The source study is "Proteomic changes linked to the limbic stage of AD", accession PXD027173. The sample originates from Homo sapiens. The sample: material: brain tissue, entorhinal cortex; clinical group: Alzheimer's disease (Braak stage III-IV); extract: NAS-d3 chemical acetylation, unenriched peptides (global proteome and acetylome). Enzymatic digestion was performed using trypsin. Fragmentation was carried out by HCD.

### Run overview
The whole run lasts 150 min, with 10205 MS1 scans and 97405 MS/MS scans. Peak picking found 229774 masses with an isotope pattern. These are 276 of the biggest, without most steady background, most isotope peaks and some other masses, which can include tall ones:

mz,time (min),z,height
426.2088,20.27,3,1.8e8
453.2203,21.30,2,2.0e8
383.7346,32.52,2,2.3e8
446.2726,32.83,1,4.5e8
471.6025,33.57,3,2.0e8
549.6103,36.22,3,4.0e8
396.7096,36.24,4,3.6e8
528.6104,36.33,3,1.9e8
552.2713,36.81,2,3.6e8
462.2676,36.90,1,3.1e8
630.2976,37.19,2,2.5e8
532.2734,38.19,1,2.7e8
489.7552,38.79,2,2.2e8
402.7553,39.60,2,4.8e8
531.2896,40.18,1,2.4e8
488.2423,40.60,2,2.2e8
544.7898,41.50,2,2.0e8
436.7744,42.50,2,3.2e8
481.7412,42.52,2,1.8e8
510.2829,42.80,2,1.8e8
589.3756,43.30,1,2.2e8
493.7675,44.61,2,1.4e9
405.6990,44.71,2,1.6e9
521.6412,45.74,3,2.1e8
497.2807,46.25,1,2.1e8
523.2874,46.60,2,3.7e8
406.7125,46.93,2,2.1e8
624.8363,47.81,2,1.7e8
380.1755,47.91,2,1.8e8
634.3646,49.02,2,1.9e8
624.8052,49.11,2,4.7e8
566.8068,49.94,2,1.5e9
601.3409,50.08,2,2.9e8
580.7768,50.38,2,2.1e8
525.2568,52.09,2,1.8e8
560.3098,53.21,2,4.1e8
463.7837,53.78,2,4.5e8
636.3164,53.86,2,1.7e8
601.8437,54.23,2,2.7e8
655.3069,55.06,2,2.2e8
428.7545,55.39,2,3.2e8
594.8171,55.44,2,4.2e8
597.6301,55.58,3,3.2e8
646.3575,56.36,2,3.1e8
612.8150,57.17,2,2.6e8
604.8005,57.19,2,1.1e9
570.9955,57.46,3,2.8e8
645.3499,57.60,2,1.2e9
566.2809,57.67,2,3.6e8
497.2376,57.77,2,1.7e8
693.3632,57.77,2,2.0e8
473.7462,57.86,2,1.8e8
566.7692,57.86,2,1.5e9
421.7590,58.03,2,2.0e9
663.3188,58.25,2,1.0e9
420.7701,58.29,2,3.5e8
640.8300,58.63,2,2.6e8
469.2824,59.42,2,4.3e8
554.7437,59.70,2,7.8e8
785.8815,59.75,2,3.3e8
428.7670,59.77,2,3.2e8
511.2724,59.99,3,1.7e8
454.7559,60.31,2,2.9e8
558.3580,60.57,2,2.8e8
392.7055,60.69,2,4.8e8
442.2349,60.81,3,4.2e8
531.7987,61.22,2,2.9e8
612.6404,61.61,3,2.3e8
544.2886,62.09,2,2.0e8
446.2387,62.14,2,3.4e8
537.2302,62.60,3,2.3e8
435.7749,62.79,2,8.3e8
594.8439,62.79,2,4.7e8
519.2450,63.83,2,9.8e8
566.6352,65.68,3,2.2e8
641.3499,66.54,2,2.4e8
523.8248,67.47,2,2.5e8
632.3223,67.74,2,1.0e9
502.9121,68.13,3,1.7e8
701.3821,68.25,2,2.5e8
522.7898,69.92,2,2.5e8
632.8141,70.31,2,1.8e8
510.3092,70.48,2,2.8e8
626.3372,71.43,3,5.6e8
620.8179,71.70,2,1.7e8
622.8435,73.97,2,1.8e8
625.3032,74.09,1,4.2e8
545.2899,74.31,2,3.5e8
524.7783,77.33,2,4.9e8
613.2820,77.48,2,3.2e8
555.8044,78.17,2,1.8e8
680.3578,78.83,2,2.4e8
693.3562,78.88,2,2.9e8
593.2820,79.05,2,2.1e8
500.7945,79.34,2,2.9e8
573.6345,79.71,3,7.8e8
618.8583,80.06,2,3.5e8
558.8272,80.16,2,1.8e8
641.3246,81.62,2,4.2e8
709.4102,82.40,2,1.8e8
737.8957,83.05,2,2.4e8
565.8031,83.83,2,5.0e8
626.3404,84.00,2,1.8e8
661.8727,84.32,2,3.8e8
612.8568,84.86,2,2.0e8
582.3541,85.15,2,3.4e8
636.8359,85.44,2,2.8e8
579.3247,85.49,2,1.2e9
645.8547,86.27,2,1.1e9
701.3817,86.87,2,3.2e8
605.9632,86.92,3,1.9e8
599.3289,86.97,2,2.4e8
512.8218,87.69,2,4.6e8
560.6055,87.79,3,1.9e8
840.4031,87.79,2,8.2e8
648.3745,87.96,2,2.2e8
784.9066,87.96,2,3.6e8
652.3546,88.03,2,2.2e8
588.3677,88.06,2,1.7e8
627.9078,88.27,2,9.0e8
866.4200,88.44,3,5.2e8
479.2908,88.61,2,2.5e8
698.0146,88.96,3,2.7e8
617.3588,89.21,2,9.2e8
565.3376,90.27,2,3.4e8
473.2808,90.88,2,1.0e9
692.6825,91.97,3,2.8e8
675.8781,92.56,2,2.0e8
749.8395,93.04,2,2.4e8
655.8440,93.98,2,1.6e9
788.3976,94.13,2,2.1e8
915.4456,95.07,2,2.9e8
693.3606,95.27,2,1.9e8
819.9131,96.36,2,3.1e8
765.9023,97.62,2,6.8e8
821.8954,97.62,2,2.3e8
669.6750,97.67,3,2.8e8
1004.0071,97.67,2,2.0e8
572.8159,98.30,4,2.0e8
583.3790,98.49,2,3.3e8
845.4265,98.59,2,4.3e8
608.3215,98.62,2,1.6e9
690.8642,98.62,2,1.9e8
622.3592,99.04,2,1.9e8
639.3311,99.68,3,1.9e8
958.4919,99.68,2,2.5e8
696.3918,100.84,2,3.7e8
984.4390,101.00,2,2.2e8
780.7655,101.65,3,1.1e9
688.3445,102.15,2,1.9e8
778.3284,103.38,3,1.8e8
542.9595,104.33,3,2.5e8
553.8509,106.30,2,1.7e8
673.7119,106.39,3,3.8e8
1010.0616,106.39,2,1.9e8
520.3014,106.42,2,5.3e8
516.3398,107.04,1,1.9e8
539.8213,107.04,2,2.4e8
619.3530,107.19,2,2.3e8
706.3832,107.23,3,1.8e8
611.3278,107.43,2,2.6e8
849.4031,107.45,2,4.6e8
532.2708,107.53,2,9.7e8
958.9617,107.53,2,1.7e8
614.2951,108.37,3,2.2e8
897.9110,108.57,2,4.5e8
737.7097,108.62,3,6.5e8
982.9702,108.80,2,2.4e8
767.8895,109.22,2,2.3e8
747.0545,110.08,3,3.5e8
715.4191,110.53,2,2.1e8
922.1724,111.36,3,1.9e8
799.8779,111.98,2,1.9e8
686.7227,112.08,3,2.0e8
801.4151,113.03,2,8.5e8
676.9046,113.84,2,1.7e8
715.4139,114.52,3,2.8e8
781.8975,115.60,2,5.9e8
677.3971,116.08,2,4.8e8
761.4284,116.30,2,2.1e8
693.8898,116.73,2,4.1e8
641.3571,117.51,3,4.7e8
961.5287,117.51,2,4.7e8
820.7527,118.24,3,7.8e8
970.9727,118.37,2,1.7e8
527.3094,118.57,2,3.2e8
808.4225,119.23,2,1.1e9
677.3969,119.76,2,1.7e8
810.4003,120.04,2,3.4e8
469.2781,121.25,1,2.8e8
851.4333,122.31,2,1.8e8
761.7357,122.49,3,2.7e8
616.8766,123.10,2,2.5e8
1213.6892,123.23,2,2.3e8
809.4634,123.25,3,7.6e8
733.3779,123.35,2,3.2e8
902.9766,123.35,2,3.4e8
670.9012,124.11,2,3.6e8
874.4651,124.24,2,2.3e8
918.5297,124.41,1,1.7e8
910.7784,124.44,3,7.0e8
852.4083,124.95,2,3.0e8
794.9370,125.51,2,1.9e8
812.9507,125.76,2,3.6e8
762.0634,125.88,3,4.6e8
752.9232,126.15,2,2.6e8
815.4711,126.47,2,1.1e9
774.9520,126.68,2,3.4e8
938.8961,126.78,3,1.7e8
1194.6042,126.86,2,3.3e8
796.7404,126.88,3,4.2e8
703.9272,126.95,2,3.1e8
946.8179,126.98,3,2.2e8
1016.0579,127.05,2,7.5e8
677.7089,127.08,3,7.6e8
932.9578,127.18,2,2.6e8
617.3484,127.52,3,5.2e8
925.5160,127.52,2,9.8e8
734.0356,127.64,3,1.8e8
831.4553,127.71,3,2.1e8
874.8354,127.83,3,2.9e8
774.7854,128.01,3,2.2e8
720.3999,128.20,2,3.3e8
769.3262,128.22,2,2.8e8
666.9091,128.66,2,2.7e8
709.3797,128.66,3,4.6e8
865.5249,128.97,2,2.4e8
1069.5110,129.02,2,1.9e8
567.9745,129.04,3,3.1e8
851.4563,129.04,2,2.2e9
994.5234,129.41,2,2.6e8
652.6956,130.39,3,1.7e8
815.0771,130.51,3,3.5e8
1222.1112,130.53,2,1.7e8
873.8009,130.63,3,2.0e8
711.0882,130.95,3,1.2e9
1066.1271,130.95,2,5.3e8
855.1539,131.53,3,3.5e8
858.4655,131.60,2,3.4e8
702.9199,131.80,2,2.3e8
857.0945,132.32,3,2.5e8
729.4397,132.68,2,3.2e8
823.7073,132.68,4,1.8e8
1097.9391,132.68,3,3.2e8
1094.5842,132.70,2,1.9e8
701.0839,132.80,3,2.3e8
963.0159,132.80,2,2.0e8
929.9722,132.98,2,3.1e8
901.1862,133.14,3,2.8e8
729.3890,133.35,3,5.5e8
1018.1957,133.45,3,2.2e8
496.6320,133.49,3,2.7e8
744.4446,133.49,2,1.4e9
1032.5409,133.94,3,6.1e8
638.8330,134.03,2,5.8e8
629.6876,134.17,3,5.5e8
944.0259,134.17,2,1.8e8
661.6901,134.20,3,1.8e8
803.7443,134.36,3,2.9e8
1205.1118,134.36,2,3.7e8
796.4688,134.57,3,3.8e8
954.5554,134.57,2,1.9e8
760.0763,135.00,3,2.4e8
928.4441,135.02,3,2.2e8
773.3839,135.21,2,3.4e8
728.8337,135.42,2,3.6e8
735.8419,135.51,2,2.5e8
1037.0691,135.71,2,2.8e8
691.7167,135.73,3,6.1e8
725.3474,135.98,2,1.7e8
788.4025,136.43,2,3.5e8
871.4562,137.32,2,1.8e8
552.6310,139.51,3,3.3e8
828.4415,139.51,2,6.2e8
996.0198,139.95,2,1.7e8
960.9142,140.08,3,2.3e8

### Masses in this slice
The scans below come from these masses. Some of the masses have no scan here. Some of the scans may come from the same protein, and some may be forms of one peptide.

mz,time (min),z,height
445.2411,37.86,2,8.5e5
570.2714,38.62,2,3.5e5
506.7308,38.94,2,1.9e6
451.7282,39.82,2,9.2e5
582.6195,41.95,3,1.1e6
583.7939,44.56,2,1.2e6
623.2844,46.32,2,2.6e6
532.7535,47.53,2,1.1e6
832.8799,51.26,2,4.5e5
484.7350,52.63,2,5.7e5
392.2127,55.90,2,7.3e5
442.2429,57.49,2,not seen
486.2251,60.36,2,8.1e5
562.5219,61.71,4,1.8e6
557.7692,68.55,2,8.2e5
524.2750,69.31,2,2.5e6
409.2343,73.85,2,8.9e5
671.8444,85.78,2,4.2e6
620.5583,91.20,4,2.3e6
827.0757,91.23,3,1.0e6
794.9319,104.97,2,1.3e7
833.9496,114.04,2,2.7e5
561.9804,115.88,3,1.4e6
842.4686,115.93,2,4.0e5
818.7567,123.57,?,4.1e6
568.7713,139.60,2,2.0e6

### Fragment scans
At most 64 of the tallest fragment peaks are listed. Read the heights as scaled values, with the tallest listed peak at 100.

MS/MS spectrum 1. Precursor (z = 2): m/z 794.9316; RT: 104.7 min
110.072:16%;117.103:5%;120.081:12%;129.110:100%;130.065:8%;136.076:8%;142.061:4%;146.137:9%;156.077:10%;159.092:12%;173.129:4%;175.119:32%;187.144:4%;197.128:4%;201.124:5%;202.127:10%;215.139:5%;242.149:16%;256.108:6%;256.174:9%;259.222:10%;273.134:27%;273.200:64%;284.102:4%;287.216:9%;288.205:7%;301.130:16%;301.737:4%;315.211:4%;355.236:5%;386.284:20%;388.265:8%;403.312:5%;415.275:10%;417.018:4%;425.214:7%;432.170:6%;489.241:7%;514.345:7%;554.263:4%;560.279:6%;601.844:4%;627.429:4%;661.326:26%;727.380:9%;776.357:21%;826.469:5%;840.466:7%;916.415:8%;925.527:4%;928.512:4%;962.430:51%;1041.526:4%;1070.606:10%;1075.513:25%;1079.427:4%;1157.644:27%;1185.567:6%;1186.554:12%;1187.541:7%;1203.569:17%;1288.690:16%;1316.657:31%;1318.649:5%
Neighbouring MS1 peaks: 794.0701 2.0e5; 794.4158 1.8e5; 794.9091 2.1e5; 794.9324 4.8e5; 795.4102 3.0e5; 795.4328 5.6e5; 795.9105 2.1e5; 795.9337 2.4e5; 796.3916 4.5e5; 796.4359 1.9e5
Peak identities: y1+ at 175.119; y4+ at 489.241; y5+ at 560.279; y6+ at 661.326; y7+ at 776.357; y8+ at 962.430; y9+ at 1075.513; y10+ at 1203.569; y11+ at 1316.657; b7+ at 925.527; y10-H2O+ at 1185.567; y10-NH3+ at 1186.554; int(LQI) at 355.236; Imm-W at 159.092
Leading candidate: IRLQIWDTAGQER at M+3
P(correct): 50%
Also possible: IRLQLWDTAGQER at M+3 - 50%
From: Ras-related protein Rab-12 (RAB12, Q6IQ22) (or a close relative)

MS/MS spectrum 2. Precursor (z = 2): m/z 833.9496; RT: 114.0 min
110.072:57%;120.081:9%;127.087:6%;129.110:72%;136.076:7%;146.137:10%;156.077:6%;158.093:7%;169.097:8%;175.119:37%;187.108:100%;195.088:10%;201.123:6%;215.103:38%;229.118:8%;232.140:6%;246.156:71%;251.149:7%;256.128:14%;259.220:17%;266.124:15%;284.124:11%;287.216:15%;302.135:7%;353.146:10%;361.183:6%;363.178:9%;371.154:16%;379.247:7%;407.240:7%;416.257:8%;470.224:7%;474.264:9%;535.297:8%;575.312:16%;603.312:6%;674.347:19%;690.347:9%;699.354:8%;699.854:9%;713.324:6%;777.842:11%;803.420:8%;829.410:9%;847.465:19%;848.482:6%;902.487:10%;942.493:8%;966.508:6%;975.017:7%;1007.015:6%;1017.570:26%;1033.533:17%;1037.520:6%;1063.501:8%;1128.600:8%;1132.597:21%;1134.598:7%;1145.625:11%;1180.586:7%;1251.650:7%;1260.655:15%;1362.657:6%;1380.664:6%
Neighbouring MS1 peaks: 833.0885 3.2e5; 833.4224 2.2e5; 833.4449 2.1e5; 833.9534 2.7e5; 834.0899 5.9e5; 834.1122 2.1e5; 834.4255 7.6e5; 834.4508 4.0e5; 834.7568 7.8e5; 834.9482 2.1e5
Peak identities: y1+ at 175.119; y5+ at 575.312; y6+ at 690.347; y7+ at 803.420; y8+ at 902.487; y9+ at 1033.533; y10+ at 1132.597; y11+ at 1260.655; y12++ at 699.354; b4+ at 407.240; b5+ at 535.297; y1-NH3+ at 158.093; b13-NH3+ at 1362.657; Imm-H at 110.072; y12++ isotope at 699.854
Leading candidate: GVLHQVMVLDSEALR
P(correct): 99%
From: DnaJ homolog subfamily C member 11 (DNAJC11, Q9NVH1)

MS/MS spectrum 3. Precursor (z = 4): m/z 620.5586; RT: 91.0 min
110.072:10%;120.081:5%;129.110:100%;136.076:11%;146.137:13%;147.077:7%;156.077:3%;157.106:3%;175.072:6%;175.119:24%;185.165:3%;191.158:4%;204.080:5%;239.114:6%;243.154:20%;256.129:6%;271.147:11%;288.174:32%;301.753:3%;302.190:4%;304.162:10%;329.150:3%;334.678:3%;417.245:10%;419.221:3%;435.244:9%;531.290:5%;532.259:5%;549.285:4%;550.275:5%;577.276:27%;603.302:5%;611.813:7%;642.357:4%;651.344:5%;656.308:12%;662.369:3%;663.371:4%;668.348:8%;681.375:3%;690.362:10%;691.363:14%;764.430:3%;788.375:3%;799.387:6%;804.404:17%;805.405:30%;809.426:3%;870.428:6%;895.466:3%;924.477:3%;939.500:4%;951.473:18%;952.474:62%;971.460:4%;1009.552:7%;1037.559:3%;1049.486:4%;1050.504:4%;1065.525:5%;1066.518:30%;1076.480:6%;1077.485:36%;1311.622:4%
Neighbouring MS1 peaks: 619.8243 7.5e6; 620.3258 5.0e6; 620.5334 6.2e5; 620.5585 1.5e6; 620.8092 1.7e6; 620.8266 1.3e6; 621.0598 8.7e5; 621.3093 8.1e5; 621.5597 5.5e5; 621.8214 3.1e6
Peak identities: y1+ at 175.119; y4+ at 531.290; y5+ at 668.348; y5++ at 334.678; y6+ at 799.387; y7+ at 870.428; y8+ at 971.460; y9++ at 550.275; y11+ at 1311.622; y11++ at 656.308; b2+ at 175.072; b9+ at 924.477; b10+ at 1037.559; b15++ at 805.405; b3-H2O+ at 256.129; a2+ at 147.077; Imm-H at 110.072
Leading candidate: SSVLVTHAELMPDQTAMHEVQR
P(correct): 99%
From: DmX-like protein 2 (DMXL2, Q8TDJ6)

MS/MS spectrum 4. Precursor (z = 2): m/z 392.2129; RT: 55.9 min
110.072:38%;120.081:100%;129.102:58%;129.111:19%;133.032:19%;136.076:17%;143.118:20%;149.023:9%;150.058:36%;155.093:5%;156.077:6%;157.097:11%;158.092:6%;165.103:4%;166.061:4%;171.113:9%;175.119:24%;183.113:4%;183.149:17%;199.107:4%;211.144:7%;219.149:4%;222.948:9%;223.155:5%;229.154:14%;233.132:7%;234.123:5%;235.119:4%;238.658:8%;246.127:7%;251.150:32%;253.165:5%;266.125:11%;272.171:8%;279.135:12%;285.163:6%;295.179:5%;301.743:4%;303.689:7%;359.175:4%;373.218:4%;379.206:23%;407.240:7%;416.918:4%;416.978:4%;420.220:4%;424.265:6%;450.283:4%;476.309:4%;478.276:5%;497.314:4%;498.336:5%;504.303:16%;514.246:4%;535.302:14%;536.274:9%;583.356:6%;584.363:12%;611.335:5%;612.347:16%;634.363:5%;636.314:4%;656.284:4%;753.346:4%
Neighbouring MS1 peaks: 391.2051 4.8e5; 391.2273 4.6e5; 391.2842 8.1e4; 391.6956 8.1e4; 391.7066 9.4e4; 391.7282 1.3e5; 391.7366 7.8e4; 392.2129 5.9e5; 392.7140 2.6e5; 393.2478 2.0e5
Against scan 2, this peptide measures about 883.47 Da lighter. Recurring here: that scan's b4+ and b5+. Moved by the same mass: that scan's y9+ to 150.058 (y1+ here).
Peak identities: y1+ at 150.058; y4+ at 514.246; b2+ at 157.097; b4+ at 407.240; b5+ at 535.302; b6+ at 634.363; y3-H2O+ at 359.175; a2+ at 129.102; int(LHQ) at 379.206; int(VLHQ) at 478.276; Imm-H at 110.072
Leading candidate: GVLHQVM
P(correct): 75%
Also possible: anything else - 25%
From: DnaJ homolog subfamily C member 11 (DNAJC11, Q9NVH1), if the peptide is right

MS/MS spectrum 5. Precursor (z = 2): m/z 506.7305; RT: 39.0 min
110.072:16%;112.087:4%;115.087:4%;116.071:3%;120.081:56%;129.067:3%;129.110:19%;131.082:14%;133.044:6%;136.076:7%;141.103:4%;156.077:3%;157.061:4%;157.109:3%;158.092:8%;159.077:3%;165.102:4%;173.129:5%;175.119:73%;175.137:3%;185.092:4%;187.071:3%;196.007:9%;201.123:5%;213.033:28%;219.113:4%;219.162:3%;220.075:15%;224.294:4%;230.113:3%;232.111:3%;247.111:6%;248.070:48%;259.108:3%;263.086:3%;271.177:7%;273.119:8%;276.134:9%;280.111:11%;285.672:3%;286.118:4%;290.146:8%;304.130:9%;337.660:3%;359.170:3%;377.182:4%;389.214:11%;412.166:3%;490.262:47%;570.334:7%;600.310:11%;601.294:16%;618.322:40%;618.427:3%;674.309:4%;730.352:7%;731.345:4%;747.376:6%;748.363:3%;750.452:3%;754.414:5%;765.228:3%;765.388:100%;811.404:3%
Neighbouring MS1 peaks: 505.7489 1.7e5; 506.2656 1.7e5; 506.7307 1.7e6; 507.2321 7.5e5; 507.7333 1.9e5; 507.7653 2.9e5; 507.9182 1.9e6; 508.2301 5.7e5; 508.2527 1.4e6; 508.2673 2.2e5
Peak identities: y1+ at 175.119; y2+ at 290.146; y3+ at 389.214; y4+ at 490.262; y5+ at 618.322; y6+ at 765.388; b2+ at 248.070; y1-H2O+ at 157.109; y1-NH3+ at 158.092; y2-NH3+ at 273.119; y5-H2O+ at 600.310; y5-NH3+ at 601.294; y6-H2O+ at 747.376; y6-NH3+ at 748.363; a2+ at 220.075; int(TV-CO) at 173.129; int(TV) at 201.123; int(QT) at 230.113; int(FQ) at 276.134; int(FQT-H2O) at 359.170; int(FQT) at 377.182; Imm-R-NH3 at 112.087; Imm-F at 120.081; Imm-C(cam) at 133.044
Leading candidate: SC(cam)FQTVDR
P(correct): 99%
From: Protein kinase C alpha type (PRKCA, P17252)

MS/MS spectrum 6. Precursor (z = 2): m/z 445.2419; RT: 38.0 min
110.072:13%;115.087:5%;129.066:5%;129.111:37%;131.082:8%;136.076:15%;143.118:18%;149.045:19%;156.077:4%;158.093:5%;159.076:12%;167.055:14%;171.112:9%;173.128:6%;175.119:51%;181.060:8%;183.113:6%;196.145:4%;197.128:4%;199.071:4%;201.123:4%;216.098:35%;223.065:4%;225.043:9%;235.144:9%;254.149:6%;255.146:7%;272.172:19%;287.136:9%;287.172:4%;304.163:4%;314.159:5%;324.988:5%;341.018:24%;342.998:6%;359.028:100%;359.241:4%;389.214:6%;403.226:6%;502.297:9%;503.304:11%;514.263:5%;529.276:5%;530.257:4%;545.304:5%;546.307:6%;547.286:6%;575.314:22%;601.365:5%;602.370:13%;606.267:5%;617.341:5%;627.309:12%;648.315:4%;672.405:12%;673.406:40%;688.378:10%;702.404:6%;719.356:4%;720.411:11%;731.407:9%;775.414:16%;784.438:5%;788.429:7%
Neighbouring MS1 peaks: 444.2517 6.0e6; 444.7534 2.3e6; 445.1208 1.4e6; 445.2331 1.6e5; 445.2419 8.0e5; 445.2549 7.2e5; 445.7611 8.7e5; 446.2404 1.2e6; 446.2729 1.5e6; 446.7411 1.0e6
Peak identities: y1+ at 175.119; y3+ at 359.241; y5+ at 575.314; y7+ at 731.407; y8+ at 788.429; b2+ at 159.076; b3+ at 216.098; y1-NH3+ at 158.093; a2+ at 131.082
Leading candidate: TGGVSELAR
P(correct): 99%
From: DmX-like protein 2 (DMXL2, Q8TDJ6)

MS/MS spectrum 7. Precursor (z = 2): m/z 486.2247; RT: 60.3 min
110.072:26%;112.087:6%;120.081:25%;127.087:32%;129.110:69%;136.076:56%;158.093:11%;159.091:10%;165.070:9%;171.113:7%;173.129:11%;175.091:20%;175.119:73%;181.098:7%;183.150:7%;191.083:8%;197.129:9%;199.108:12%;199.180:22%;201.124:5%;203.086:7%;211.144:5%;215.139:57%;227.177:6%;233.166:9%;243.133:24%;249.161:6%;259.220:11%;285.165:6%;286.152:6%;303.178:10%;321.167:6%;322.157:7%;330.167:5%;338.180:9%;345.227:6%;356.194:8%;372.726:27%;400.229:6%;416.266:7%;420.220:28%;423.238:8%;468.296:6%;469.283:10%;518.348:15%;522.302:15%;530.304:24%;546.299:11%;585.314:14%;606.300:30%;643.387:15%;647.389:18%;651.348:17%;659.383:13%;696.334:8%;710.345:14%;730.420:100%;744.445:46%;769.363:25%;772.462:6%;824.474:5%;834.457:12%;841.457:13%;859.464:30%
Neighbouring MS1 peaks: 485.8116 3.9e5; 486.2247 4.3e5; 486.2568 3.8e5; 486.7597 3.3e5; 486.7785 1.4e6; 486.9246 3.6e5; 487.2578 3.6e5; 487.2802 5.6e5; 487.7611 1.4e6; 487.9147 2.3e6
Peak identities: y1+ at 175.119; y4+ at 420.220; y5+ at 606.300; y6+ at 769.363; b2+ at 203.086; y1-NH3+ at 158.093; a2+ at 175.091; Imm-R-NH3 at 112.087; Imm-Y at 136.076; Imm-W at 159.091
Leading candidate: AMYWGTSR
P(correct): 95%
From: Voltage-gated potassium channel subunit beta-2 (KCNAB2, Q13303) (or a close relative)

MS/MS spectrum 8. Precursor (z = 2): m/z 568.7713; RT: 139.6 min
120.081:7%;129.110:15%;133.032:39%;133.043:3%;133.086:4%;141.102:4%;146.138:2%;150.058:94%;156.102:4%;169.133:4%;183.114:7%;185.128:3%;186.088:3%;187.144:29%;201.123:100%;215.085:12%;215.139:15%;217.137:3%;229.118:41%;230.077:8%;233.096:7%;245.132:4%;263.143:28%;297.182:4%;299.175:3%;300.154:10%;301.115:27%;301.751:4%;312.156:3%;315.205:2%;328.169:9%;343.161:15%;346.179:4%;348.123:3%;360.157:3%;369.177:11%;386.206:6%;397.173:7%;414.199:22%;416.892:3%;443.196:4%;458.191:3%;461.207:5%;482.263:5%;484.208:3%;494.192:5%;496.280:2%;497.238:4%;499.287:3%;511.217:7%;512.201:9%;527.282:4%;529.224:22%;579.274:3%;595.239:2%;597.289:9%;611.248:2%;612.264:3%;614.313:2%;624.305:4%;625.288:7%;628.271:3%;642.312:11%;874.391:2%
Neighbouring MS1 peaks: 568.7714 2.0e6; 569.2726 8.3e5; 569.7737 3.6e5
Peak identities: y1+ at 150.058; y2+ at 263.143; b2+ at 229.118; b3+ at 300.154; b4+ at 414.199; b5+ at 529.224; b6+ at 642.312; b8+ at 874.391; y2-H2O+ at 245.132; y3-H2O+ at 346.179; b4-NH3+ at 397.173; b5-H2O+ at 511.217; b5-NH3+ at 512.201; b6-H2O+ at 624.305; b6-NH3+ at 625.288; a2+ at 201.123; a4+ at 386.206; a6+ at 614.313; int(LA) at 185.128; int(AN) at 186.088; int(TL-CO) at 187.144; int(MT-H2O) at 215.085; int(TL) at 215.139; int(ND) at 230.077; int(MT) at 233.096; int(AND) at 301.115; int(NDI) at 343.161; int(DIM) at 360.157; int(DIMT) at 461.207
Leading candidate: DLANDIMTLM
P(correct): 99%
From: AP-3 complex subunit delta-1 (AP3D1, O14617)

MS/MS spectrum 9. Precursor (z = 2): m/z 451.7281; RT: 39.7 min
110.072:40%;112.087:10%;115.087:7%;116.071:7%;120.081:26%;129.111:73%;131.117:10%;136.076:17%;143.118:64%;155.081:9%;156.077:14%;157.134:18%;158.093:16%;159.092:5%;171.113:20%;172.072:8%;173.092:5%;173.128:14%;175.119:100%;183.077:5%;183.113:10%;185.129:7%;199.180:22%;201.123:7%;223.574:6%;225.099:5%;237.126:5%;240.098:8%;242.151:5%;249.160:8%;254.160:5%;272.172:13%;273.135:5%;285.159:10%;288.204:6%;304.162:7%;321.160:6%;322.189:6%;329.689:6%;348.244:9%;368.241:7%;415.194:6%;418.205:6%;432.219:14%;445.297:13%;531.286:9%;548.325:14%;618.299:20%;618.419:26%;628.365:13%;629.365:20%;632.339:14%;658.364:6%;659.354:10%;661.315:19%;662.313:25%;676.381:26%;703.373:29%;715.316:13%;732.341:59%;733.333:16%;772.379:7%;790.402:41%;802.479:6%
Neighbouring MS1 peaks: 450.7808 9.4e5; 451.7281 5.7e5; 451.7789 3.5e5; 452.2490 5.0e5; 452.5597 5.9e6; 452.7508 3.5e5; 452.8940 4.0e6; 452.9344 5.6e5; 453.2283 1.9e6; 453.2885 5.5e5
Peak identities: y1+ at 175.119; y2+ at 304.162; y3+ at 432.219; y4+ at 618.299; y5+ at 732.341; b2+ at 171.113; b3+ at 285.159; y1-NH3+ at 158.093; y3-NH3+ at 415.194; y5-NH3+ at 715.316; a2+ at 143.118; Imm-R-NH3 at 112.087; Imm-W at 159.092
Leading candidate: AVNWQER
P(correct): 98%
From: Opioid growth factor receptor-like protein 1 (OGFRL1, Q5TC84)

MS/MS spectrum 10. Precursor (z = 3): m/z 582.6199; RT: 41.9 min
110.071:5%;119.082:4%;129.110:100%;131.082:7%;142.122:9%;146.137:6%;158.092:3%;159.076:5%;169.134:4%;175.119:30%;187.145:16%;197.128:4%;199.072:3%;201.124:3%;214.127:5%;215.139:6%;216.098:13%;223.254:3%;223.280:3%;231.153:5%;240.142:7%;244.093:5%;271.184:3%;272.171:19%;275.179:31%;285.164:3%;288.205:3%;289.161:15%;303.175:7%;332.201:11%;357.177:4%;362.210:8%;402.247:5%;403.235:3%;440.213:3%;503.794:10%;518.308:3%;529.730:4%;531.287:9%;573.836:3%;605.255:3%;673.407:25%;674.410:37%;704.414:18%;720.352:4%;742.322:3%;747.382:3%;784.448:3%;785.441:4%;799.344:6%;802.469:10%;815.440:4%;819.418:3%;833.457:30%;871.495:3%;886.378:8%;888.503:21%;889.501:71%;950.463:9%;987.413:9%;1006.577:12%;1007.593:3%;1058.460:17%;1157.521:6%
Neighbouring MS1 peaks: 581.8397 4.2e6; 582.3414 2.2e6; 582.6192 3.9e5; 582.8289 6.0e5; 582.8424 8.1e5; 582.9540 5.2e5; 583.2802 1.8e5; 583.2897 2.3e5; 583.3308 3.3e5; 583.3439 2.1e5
Peak identities: y1+ at 175.119; y2+ at 289.161; y6+ at 742.322; y7+ at 799.344; y8+ at 886.378; y9+ at 987.413; y10+ at 1058.460; y10++ at 529.730; y11+ at 1157.521; b2+ at 215.139; y1-NH3+ at 158.092; b2-H2O+ at 197.128; a2+ at 187.145; Imm-H at 110.071
Leading candidate: ITSSSLVATSGHSNDNR
P(correct): 99%
From: DmX-like protein 2 (DMXL2, Q8TDJ6)

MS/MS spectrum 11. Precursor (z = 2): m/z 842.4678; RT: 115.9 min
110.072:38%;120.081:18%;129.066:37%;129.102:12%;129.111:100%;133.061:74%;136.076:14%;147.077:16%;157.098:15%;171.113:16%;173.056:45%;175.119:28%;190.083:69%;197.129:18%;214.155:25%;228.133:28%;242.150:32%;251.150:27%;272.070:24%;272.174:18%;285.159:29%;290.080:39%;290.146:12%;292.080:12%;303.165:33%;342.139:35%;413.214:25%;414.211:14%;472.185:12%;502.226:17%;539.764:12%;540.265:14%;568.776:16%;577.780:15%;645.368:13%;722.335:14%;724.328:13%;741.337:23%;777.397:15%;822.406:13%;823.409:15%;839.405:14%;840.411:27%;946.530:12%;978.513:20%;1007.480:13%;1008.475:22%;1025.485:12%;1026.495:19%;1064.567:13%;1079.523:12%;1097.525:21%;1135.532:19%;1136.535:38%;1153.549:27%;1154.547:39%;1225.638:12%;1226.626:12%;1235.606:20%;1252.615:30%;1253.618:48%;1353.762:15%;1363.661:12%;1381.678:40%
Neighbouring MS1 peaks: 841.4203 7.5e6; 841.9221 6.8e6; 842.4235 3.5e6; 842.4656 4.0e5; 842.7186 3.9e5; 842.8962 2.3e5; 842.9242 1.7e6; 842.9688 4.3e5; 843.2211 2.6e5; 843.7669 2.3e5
Peak identities: y1+ at 175.119; y5+ at 645.368; y8+ at 946.530; b2+ at 251.150; y13-NH3++ at 777.397; Imm-H at 110.072; Imm-Y at 136.076
Leading candidate: LHTC(cam)LLTSLPPLYR
P(correct): 90%
From: DmX-like protein 2 (DMXL2, Q8TDJ6)

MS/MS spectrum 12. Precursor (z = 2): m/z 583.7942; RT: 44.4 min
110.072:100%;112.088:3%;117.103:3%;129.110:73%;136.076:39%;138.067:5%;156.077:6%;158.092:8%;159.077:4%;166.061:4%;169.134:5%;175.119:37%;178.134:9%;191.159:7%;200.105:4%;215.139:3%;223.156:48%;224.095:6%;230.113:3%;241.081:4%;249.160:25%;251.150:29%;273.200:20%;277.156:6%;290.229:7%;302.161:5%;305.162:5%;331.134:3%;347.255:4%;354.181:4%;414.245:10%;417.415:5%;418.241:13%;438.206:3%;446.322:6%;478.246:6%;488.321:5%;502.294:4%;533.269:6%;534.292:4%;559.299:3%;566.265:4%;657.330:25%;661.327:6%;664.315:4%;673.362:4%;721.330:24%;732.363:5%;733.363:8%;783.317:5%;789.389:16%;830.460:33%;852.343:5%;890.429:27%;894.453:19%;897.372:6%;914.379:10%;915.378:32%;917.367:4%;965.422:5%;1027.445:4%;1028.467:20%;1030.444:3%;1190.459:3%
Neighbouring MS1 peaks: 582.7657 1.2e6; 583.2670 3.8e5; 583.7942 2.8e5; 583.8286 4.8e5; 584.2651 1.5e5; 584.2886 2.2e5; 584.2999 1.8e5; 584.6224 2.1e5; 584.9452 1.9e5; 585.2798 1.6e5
Peak identities: y1+ at 175.119; y4+ at 418.241; y5+ at 533.269; y6+ at 661.327; y7+ at 732.363; y8+ at 789.389; y9+ at 890.429; b2+ at 277.156; y1-NH3+ at 158.092; a2+ at 249.160; int(TGA) at 230.113; Imm-R-NH3 at 112.088; Imm-Y at 136.076
Leading candidate: YLTGAQDGSVR
P(correct): 99%
From: DmX-like protein 2 (DMXL2, Q8TDJ6) (or a close relative)

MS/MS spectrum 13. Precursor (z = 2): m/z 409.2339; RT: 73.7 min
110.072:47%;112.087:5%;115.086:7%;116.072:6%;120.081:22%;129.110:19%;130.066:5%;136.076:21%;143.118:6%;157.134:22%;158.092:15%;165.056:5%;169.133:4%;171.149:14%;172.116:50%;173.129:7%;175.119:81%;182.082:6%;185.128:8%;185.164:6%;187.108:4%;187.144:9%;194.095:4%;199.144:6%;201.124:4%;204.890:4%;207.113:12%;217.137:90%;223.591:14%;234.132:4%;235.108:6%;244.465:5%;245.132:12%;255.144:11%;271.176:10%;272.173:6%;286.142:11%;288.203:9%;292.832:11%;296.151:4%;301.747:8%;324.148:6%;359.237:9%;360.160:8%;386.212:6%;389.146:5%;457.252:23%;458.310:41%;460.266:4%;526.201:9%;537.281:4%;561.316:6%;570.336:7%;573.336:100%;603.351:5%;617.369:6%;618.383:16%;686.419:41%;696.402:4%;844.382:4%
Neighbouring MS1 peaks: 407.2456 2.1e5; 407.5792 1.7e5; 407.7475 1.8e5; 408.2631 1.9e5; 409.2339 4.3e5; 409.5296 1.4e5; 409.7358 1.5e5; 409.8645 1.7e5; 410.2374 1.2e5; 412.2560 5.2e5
Peak identities: y1+ at 175.119; y2+ at 288.203; y3+ at 359.237; y4+ at 458.310; y5+ at 573.336; y6+ at 686.419; b2+ at 245.132; b3+ at 360.160; y1-NH3+ at 158.092; y2-NH3+ at 271.176; a2+ at 217.137; int(AI-CO) at 157.134; int(AI) at 185.128; int(DVA) at 286.142; Imm-R-NH3 at 112.087
Leading candidate: MLDVAIR
P(correct): 99%
From: AP-3 complex subunit delta-1 (AP3D1, O14617)

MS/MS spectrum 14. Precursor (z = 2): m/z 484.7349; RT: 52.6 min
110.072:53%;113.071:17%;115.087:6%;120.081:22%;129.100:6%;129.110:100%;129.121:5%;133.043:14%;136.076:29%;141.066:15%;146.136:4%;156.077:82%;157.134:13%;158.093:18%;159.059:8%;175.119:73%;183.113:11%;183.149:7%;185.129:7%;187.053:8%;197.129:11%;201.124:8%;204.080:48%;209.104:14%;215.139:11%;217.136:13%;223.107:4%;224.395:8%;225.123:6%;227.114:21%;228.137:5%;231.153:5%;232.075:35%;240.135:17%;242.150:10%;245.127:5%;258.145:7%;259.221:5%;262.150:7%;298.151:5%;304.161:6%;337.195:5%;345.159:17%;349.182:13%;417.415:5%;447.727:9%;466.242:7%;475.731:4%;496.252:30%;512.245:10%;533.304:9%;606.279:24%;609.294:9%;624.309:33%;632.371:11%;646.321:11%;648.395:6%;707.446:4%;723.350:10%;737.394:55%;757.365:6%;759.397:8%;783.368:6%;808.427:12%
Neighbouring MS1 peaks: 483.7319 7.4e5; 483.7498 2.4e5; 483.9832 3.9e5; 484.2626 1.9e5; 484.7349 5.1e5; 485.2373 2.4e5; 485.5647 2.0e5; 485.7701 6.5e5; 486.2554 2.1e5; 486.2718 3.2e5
Peak identities: y1+ at 175.119; y2+ at 262.150; y3+ at 349.182; y4+ at 496.252; y5+ at 624.309; y6+ at 737.394; y7+ at 808.427; b2+ at 232.075; b3+ at 345.159; y1-NH3+ at 158.093; y2-NH3+ at 245.127; a1+ at 133.043; a2+ at 204.080; p-H2O++ at 475.731; Imm-F at 120.081
Leading candidate: C(cam)ALQFSSR
P(correct): 99%
From: DnaJ homolog subfamily C member 11 (DNAJC11, Q9NVH1)

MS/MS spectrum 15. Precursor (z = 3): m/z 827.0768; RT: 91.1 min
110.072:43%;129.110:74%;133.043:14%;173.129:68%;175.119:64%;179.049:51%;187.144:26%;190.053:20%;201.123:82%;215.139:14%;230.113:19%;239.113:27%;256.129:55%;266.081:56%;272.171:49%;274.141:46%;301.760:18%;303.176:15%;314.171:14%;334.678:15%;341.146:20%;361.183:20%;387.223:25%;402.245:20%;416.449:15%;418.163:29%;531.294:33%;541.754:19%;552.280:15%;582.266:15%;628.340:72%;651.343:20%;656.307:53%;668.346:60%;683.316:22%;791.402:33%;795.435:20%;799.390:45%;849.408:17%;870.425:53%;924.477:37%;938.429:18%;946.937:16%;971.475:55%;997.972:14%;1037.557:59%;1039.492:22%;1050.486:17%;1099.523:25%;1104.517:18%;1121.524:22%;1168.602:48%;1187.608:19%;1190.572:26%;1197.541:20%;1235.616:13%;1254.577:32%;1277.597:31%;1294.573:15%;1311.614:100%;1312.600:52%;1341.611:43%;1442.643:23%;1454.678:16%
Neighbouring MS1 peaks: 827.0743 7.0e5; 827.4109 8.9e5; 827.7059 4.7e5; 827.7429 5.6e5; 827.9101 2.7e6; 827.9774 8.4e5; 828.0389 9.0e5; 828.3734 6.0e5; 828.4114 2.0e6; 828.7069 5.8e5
Same neutral mass as scan 3, in a different charge state and at about the same time. Shared peaks include that scan's y4+, y5+, y5++, y6+, y7+, y8+, y11+ and y11++.
Peak identities: y1+ at 175.119; y2+ at 303.176; y3+ at 402.245; y4+ at 531.294; y5+ at 668.346; y5++ at 334.678; y6+ at 799.390; y7+ at 870.425; y8+ at 971.475; y9+ at 1099.523; y11+ at 1311.614; y11++ at 656.307; y12+ at 1442.643; y16++ at 946.937; b3+ at 274.141; b4+ at 387.223; b8+ at 795.435; b9+ at 924.477; b10+ at 1037.557; b11+ at 1168.602; b19++ at 1039.492; y9-NH3++ at 541.754; y10-NH3+ at 1197.541; y11-NH3+ at 1294.573; y16-NH3++ at 938.429; b3-H2O+ at 256.129; int(VT-CO) at 173.129; int(VT) at 201.123; int(QT) at 230.113; int(TH) at 239.113; int(AEL) at 314.171; int(PDQ) at 341.146; Imm-H at 110.072
Leading candidate: SSVLVTHAELMPDQTAMHEVQR
P(correct): 99%
From: DmX-like protein 2 (DMXL2, Q8TDJ6)

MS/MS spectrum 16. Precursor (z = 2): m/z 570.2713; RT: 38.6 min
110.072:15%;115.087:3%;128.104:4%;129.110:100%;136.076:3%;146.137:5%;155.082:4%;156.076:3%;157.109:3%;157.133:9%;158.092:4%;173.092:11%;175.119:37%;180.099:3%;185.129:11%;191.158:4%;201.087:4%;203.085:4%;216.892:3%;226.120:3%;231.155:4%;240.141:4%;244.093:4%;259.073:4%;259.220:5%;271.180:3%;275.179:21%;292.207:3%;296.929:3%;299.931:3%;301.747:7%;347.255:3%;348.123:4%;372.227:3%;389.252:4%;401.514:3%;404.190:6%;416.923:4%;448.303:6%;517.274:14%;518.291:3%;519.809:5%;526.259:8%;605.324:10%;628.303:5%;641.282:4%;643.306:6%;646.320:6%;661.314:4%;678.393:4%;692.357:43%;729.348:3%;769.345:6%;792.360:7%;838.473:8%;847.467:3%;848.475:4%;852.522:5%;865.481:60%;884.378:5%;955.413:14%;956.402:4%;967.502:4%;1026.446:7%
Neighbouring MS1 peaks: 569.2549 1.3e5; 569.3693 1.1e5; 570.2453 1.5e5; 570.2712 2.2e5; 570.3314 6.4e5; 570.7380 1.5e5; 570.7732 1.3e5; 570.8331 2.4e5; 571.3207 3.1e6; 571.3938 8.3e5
Peak identities: y1+ at 175.119; y4+ at 526.259; y5+ at 641.282; y6+ at 769.345; y7+ at 884.378; y8+ at 955.413; y9+ at 1026.446; b2+ at 185.129; y1-H2O+ at 157.109; y1-NH3+ at 158.092; a2+ at 157.133; Imm-Y at 136.076
Leading candidate: LAADQDTSYR
P(correct): 99%
From: DmX-like protein 2 (DMXL2, Q8TDJ6)

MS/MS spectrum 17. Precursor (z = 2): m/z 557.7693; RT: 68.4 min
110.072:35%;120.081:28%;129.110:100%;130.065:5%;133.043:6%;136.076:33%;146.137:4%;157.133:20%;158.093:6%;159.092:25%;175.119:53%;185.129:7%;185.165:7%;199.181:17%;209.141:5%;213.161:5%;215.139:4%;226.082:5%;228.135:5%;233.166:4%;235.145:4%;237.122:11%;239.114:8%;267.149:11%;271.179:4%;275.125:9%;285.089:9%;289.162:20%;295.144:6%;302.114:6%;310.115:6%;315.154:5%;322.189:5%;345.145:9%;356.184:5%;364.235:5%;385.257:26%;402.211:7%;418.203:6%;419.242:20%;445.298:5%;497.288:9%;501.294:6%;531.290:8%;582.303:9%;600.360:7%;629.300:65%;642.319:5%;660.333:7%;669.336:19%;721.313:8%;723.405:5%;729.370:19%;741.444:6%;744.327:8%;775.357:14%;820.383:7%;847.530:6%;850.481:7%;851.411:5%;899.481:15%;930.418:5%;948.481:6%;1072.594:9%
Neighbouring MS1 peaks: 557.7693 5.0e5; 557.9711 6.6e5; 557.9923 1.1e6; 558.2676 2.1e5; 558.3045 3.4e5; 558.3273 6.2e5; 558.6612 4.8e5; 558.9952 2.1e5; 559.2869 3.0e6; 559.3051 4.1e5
Peak identities: y1+ at 175.119; y2+ at 289.162; y5+ at 629.300; y5++ at 315.154; y6+ at 744.327; b2+ at 185.129; y1-NH3+ at 158.093; a2+ at 157.133; Imm-W at 159.092
Leading candidate: LAWDPQDNR
P(correct): 99%
From: DmX-like protein 2 (DMXL2, Q8TDJ6)

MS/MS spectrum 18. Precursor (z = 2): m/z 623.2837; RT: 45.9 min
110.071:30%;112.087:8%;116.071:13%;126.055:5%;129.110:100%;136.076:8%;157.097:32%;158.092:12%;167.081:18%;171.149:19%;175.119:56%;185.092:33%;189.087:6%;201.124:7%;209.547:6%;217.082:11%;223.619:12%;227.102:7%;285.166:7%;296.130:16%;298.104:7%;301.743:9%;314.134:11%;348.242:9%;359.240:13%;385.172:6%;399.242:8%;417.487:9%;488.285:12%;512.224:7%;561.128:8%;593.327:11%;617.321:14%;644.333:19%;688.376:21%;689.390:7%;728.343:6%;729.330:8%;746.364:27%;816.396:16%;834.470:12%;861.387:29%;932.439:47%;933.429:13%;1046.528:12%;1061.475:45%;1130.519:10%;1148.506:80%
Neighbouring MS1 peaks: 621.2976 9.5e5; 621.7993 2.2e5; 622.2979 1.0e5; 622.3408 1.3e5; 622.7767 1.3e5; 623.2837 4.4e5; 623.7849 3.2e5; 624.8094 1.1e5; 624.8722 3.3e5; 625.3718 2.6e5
Peak identities: y1+ at 175.119; y3+ at 359.240; y4+ at 488.285; y5+ at 617.321; y6+ at 746.364; y7+ at 861.387; y8+ at 932.439; y9+ at 1061.475; y10+ at 1148.506; b2+ at 185.092; b3+ at 314.134; b4+ at 385.172; y1-NH3+ at 158.092; b2-H2O+ at 167.081; a2+ at 157.097; int(SE-CO) at 189.087; int(SE) at 217.082; Imm-R-NH3 at 112.087
Leading candidate: PSEADEEELAR
P(correct): 99%
From: AP-3 complex subunit delta-1 (AP3D1, O14617)

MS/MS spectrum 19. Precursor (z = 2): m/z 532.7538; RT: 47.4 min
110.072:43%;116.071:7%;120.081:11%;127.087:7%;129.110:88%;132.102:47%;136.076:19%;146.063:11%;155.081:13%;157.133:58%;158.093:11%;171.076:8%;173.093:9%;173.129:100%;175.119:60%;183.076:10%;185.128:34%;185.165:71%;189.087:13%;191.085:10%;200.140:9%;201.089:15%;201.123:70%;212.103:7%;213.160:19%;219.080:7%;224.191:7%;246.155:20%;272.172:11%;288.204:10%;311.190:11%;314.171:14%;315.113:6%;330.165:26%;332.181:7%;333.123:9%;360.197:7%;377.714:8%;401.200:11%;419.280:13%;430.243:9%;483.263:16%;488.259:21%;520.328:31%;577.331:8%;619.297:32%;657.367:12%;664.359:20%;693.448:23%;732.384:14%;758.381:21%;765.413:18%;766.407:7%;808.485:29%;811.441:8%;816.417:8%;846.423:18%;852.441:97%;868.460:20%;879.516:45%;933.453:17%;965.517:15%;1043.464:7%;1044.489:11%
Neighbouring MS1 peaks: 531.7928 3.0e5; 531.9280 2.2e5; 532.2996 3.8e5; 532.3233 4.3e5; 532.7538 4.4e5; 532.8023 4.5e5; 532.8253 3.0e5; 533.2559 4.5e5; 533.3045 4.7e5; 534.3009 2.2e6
Peak identities: y1+ at 175.119; y2+ at 246.155; y4+ at 488.259; y5+ at 619.297; y6+ at 732.384; y7+ at 846.423; y8+ at 933.453; b2+ at 219.080; b3+ at 333.123; y1-NH3+ at 158.093; b3-H2O+ at 315.113; a2+ at 191.085
Leading candidate: MSNLMNQAR
P(correct): 99%
From: V-type proton ATPase subunit E 1 (ATP6V1E1, P36543)

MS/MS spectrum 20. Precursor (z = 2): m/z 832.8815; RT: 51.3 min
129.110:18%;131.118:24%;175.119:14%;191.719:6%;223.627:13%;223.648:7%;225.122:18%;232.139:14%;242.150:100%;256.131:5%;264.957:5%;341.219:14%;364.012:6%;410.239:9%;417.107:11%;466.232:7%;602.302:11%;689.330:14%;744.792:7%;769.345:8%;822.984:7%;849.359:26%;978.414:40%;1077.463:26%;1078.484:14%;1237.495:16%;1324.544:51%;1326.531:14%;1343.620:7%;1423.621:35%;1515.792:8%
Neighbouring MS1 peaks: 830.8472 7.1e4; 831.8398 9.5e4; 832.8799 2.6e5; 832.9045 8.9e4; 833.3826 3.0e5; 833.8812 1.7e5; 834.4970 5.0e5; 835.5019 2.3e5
Peak identities: y1+ at 175.119; y2+ at 232.139; y5+ at 602.302; y6+ at 689.330; y7+ at 849.359; y8+ at 978.414; y9+ at 1077.463; y10+ at 1237.495; y11+ at 1324.544; y12+ at 1423.621; b2+ at 242.150; b3+ at 341.219; b2-NH3+ at 225.122; b4-H2O+ at 410.239
Leading candidate: IQVSC(cam)VEC(cam)SNQQGR
P(correct): 99%
From: DmX-like protein 2 (DMXL2, Q8TDJ6)

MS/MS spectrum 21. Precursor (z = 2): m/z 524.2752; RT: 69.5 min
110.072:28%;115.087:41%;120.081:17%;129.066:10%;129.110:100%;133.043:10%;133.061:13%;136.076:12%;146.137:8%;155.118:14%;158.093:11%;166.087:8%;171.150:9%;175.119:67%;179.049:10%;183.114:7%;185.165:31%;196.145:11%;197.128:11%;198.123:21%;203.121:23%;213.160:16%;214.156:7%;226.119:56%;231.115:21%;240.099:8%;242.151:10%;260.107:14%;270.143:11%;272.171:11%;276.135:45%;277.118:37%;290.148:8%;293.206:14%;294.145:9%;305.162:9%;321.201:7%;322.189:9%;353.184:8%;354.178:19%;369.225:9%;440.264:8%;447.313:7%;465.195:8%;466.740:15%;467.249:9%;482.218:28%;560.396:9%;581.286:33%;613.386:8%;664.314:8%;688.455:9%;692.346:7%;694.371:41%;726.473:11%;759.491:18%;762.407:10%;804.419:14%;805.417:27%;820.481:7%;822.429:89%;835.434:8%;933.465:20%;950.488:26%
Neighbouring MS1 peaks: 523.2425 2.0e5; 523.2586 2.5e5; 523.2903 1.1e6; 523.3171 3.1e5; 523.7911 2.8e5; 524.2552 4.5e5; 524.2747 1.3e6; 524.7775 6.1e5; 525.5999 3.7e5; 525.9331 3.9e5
Peak identities: y1+ at 175.119; y2+ at 322.189; y3+ at 482.218; y4+ at 581.286; y5+ at 694.371; y6+ at 822.429; y7+ at 950.488; b2+ at 226.119; b3+ at 354.178; y1-NH3+ at 158.093; y2-NH3+ at 305.162; y3-NH3+ at 465.195; y7-NH3+ at 933.465; a2+ at 198.123; Imm-F at 120.081; Imm-C(cam) at 133.043
Leading candidate: PQQLVC(cam)FR
P(correct): 99%
From: DmX-like protein 2 (DMXL2, Q8TDJ6)

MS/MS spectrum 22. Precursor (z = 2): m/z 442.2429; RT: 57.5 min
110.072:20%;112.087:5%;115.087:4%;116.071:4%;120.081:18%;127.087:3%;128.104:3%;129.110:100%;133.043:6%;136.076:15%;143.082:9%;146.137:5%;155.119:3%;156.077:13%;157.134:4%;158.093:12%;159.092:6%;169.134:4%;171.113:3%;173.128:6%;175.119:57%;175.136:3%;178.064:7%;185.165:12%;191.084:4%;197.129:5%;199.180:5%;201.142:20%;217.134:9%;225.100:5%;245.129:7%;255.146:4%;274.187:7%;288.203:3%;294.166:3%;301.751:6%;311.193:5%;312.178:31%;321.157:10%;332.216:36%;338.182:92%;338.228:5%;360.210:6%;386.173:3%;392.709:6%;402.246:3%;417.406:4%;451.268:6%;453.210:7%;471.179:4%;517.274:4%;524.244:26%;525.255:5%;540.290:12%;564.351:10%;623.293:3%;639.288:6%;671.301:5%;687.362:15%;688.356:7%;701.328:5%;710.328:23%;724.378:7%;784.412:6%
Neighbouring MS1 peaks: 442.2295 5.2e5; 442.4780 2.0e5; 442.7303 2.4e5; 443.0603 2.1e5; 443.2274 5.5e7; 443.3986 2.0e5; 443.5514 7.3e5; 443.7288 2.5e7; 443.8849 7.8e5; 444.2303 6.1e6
Peak identities: y1+ at 175.119; y2+ at 312.178; y4+ at 540.290; y5+ at 687.362; y6+ at 784.412; y6++ at 392.709; b2+ at 197.129; y1-NH3+ at 158.093; y2-H2O+ at 294.166; a2+ at 169.134; Imm-H at 110.072; Imm-R-NH3 at 112.087; Imm-F at 120.081
Leading candidate: VPFLDHR
P(correct): 80%
Also possible: anything else - 20%
From: Asparagine synthetase [glutamine-hydrolyzing] (ASNS, P08243), if the peptide is right

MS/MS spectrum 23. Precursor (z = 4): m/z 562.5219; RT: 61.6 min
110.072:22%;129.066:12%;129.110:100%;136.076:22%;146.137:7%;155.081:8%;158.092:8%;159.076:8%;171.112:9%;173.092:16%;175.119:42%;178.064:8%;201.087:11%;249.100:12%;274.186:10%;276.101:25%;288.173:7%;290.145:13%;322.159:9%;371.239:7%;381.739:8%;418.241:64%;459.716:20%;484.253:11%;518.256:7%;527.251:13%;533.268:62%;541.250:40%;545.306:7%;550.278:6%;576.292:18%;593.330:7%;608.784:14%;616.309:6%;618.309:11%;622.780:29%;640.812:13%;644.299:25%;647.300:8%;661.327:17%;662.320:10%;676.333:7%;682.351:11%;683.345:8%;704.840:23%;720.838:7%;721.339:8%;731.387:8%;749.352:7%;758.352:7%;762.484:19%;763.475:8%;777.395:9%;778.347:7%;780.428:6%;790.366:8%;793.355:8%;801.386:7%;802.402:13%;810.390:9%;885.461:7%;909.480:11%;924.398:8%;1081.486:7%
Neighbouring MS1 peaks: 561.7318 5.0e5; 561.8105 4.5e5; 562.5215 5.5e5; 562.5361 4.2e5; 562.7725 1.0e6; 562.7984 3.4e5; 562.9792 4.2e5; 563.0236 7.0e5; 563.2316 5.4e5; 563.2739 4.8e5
Against scan 12, the neutral mass is about 1080.48 Da heavier. Recurring here: that scan's y1+, y4+, y5+ and y6+.
Peak identities: y1+ at 175.119; y2+ at 274.186; y4+ at 418.241; y5+ at 533.268; y6+ at 661.327; b7+ at 790.366; b8++ at 459.716; b9+ at 1081.486; b9++ at 541.250; b10++ at 622.780; b13++ at 758.352; y1-NH3+ at 158.092; y6-NH3+ at 644.299; y6-H2O++ at 322.159; b12-H2O++ at 720.838; b12-NH3++ at 721.339; b13-H2O++ at 749.352; int(GA) at 129.066; int(TG) at 159.076; Imm-H at 110.072; Imm-Y at 136.076
Leading candidate: MTSHPVHQYYLTGAQDGSVR
P(correct): 99%
From: DmX-like protein 2 (DMXL2, Q8TDJ6)

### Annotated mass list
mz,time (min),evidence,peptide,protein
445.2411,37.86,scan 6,TGGVSELAR,DMXL2
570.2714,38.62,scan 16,LAADQDTSYR,DMXL2
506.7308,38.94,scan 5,SC(cam)FQTVDR,PRKCA
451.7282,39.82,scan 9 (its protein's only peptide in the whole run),AVNWQER,OGFRL1 (rests on one peptide)
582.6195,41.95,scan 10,ITSSSLVATSGHSNDNR,DMXL2
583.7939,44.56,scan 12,YLTGAQDGSVR,DMXL2 (or a close relative)
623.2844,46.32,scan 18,PSEADEEELAR,AP3D1
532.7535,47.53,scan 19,MSNLMNQAR,ATP6V1E1
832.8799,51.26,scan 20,IQVSC(cam)VEC(cam)SNQQGR,DMXL2
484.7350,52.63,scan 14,C(cam)ALQFSSR,DNAJC11
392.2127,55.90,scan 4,GVLHQVM (uncertain),"DNAJC11, if the peptide is right"
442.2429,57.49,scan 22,VPFLDHR (uncertain),"ASNS, if the peptide is right"
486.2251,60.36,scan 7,AMYWGTSR,KCNAB2 (or a close relative)
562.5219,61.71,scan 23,MTSHPVHQYYLTGAQDGSVR,DMXL2
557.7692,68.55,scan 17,LAWDPQDNR,DMXL2
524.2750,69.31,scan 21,PQQLVC(cam)FR,DMXL2
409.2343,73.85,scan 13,MLDVAIR,AP3D1
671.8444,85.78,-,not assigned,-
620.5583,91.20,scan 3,SSVLVTHAELMPDQTAMHEVQR,DMXL2
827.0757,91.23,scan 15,SSVLVTHAELMPDQTAMHEVQR,DMXL2
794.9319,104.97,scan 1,IRLQIWDTAGQER at M+3 (I or L uncertain),RAB12 (or a close relative)
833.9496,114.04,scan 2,GVLHQVMVLDSEALR,DNAJC11
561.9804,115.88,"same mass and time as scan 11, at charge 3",LHTC(cam)LLTSLPPLYR,DMXL2
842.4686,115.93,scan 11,LHTC(cam)LLTSLPPLYR,DMXL2
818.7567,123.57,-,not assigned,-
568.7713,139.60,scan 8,DLANDIMTLM,AP3D1

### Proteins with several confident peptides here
- Scans 2 and 14: 2 peptides of DnaJ homolog subfamily C member 11 (DNAJC11, Q9NVH1). These scans cover residues 241-248 and 533-547 of its 559 residues. Scan 4 may belong here too.
- Scans 3, 6, 10, 11, 12, 15, 16, 17, 20, 21 and 23: 10 peptides of DmX-like protein 2 (DMXL2, Q8TDJ6). These scans cover residues 58-71, 116-124, 325-346, 739-747, 1435-1444, 1575-1588, 2769-2788, 2795-2802 and 2861-2877 of its 3036 residues. 1 of the peptides could also come from a close relative.
- Scans 8, 13 and 18: 3 peptides of AP-3 complex subunit delta-1 (AP3D1, O14617). These scans cover residues 146-155, 441-447 and 657-667 of its 1153 residues.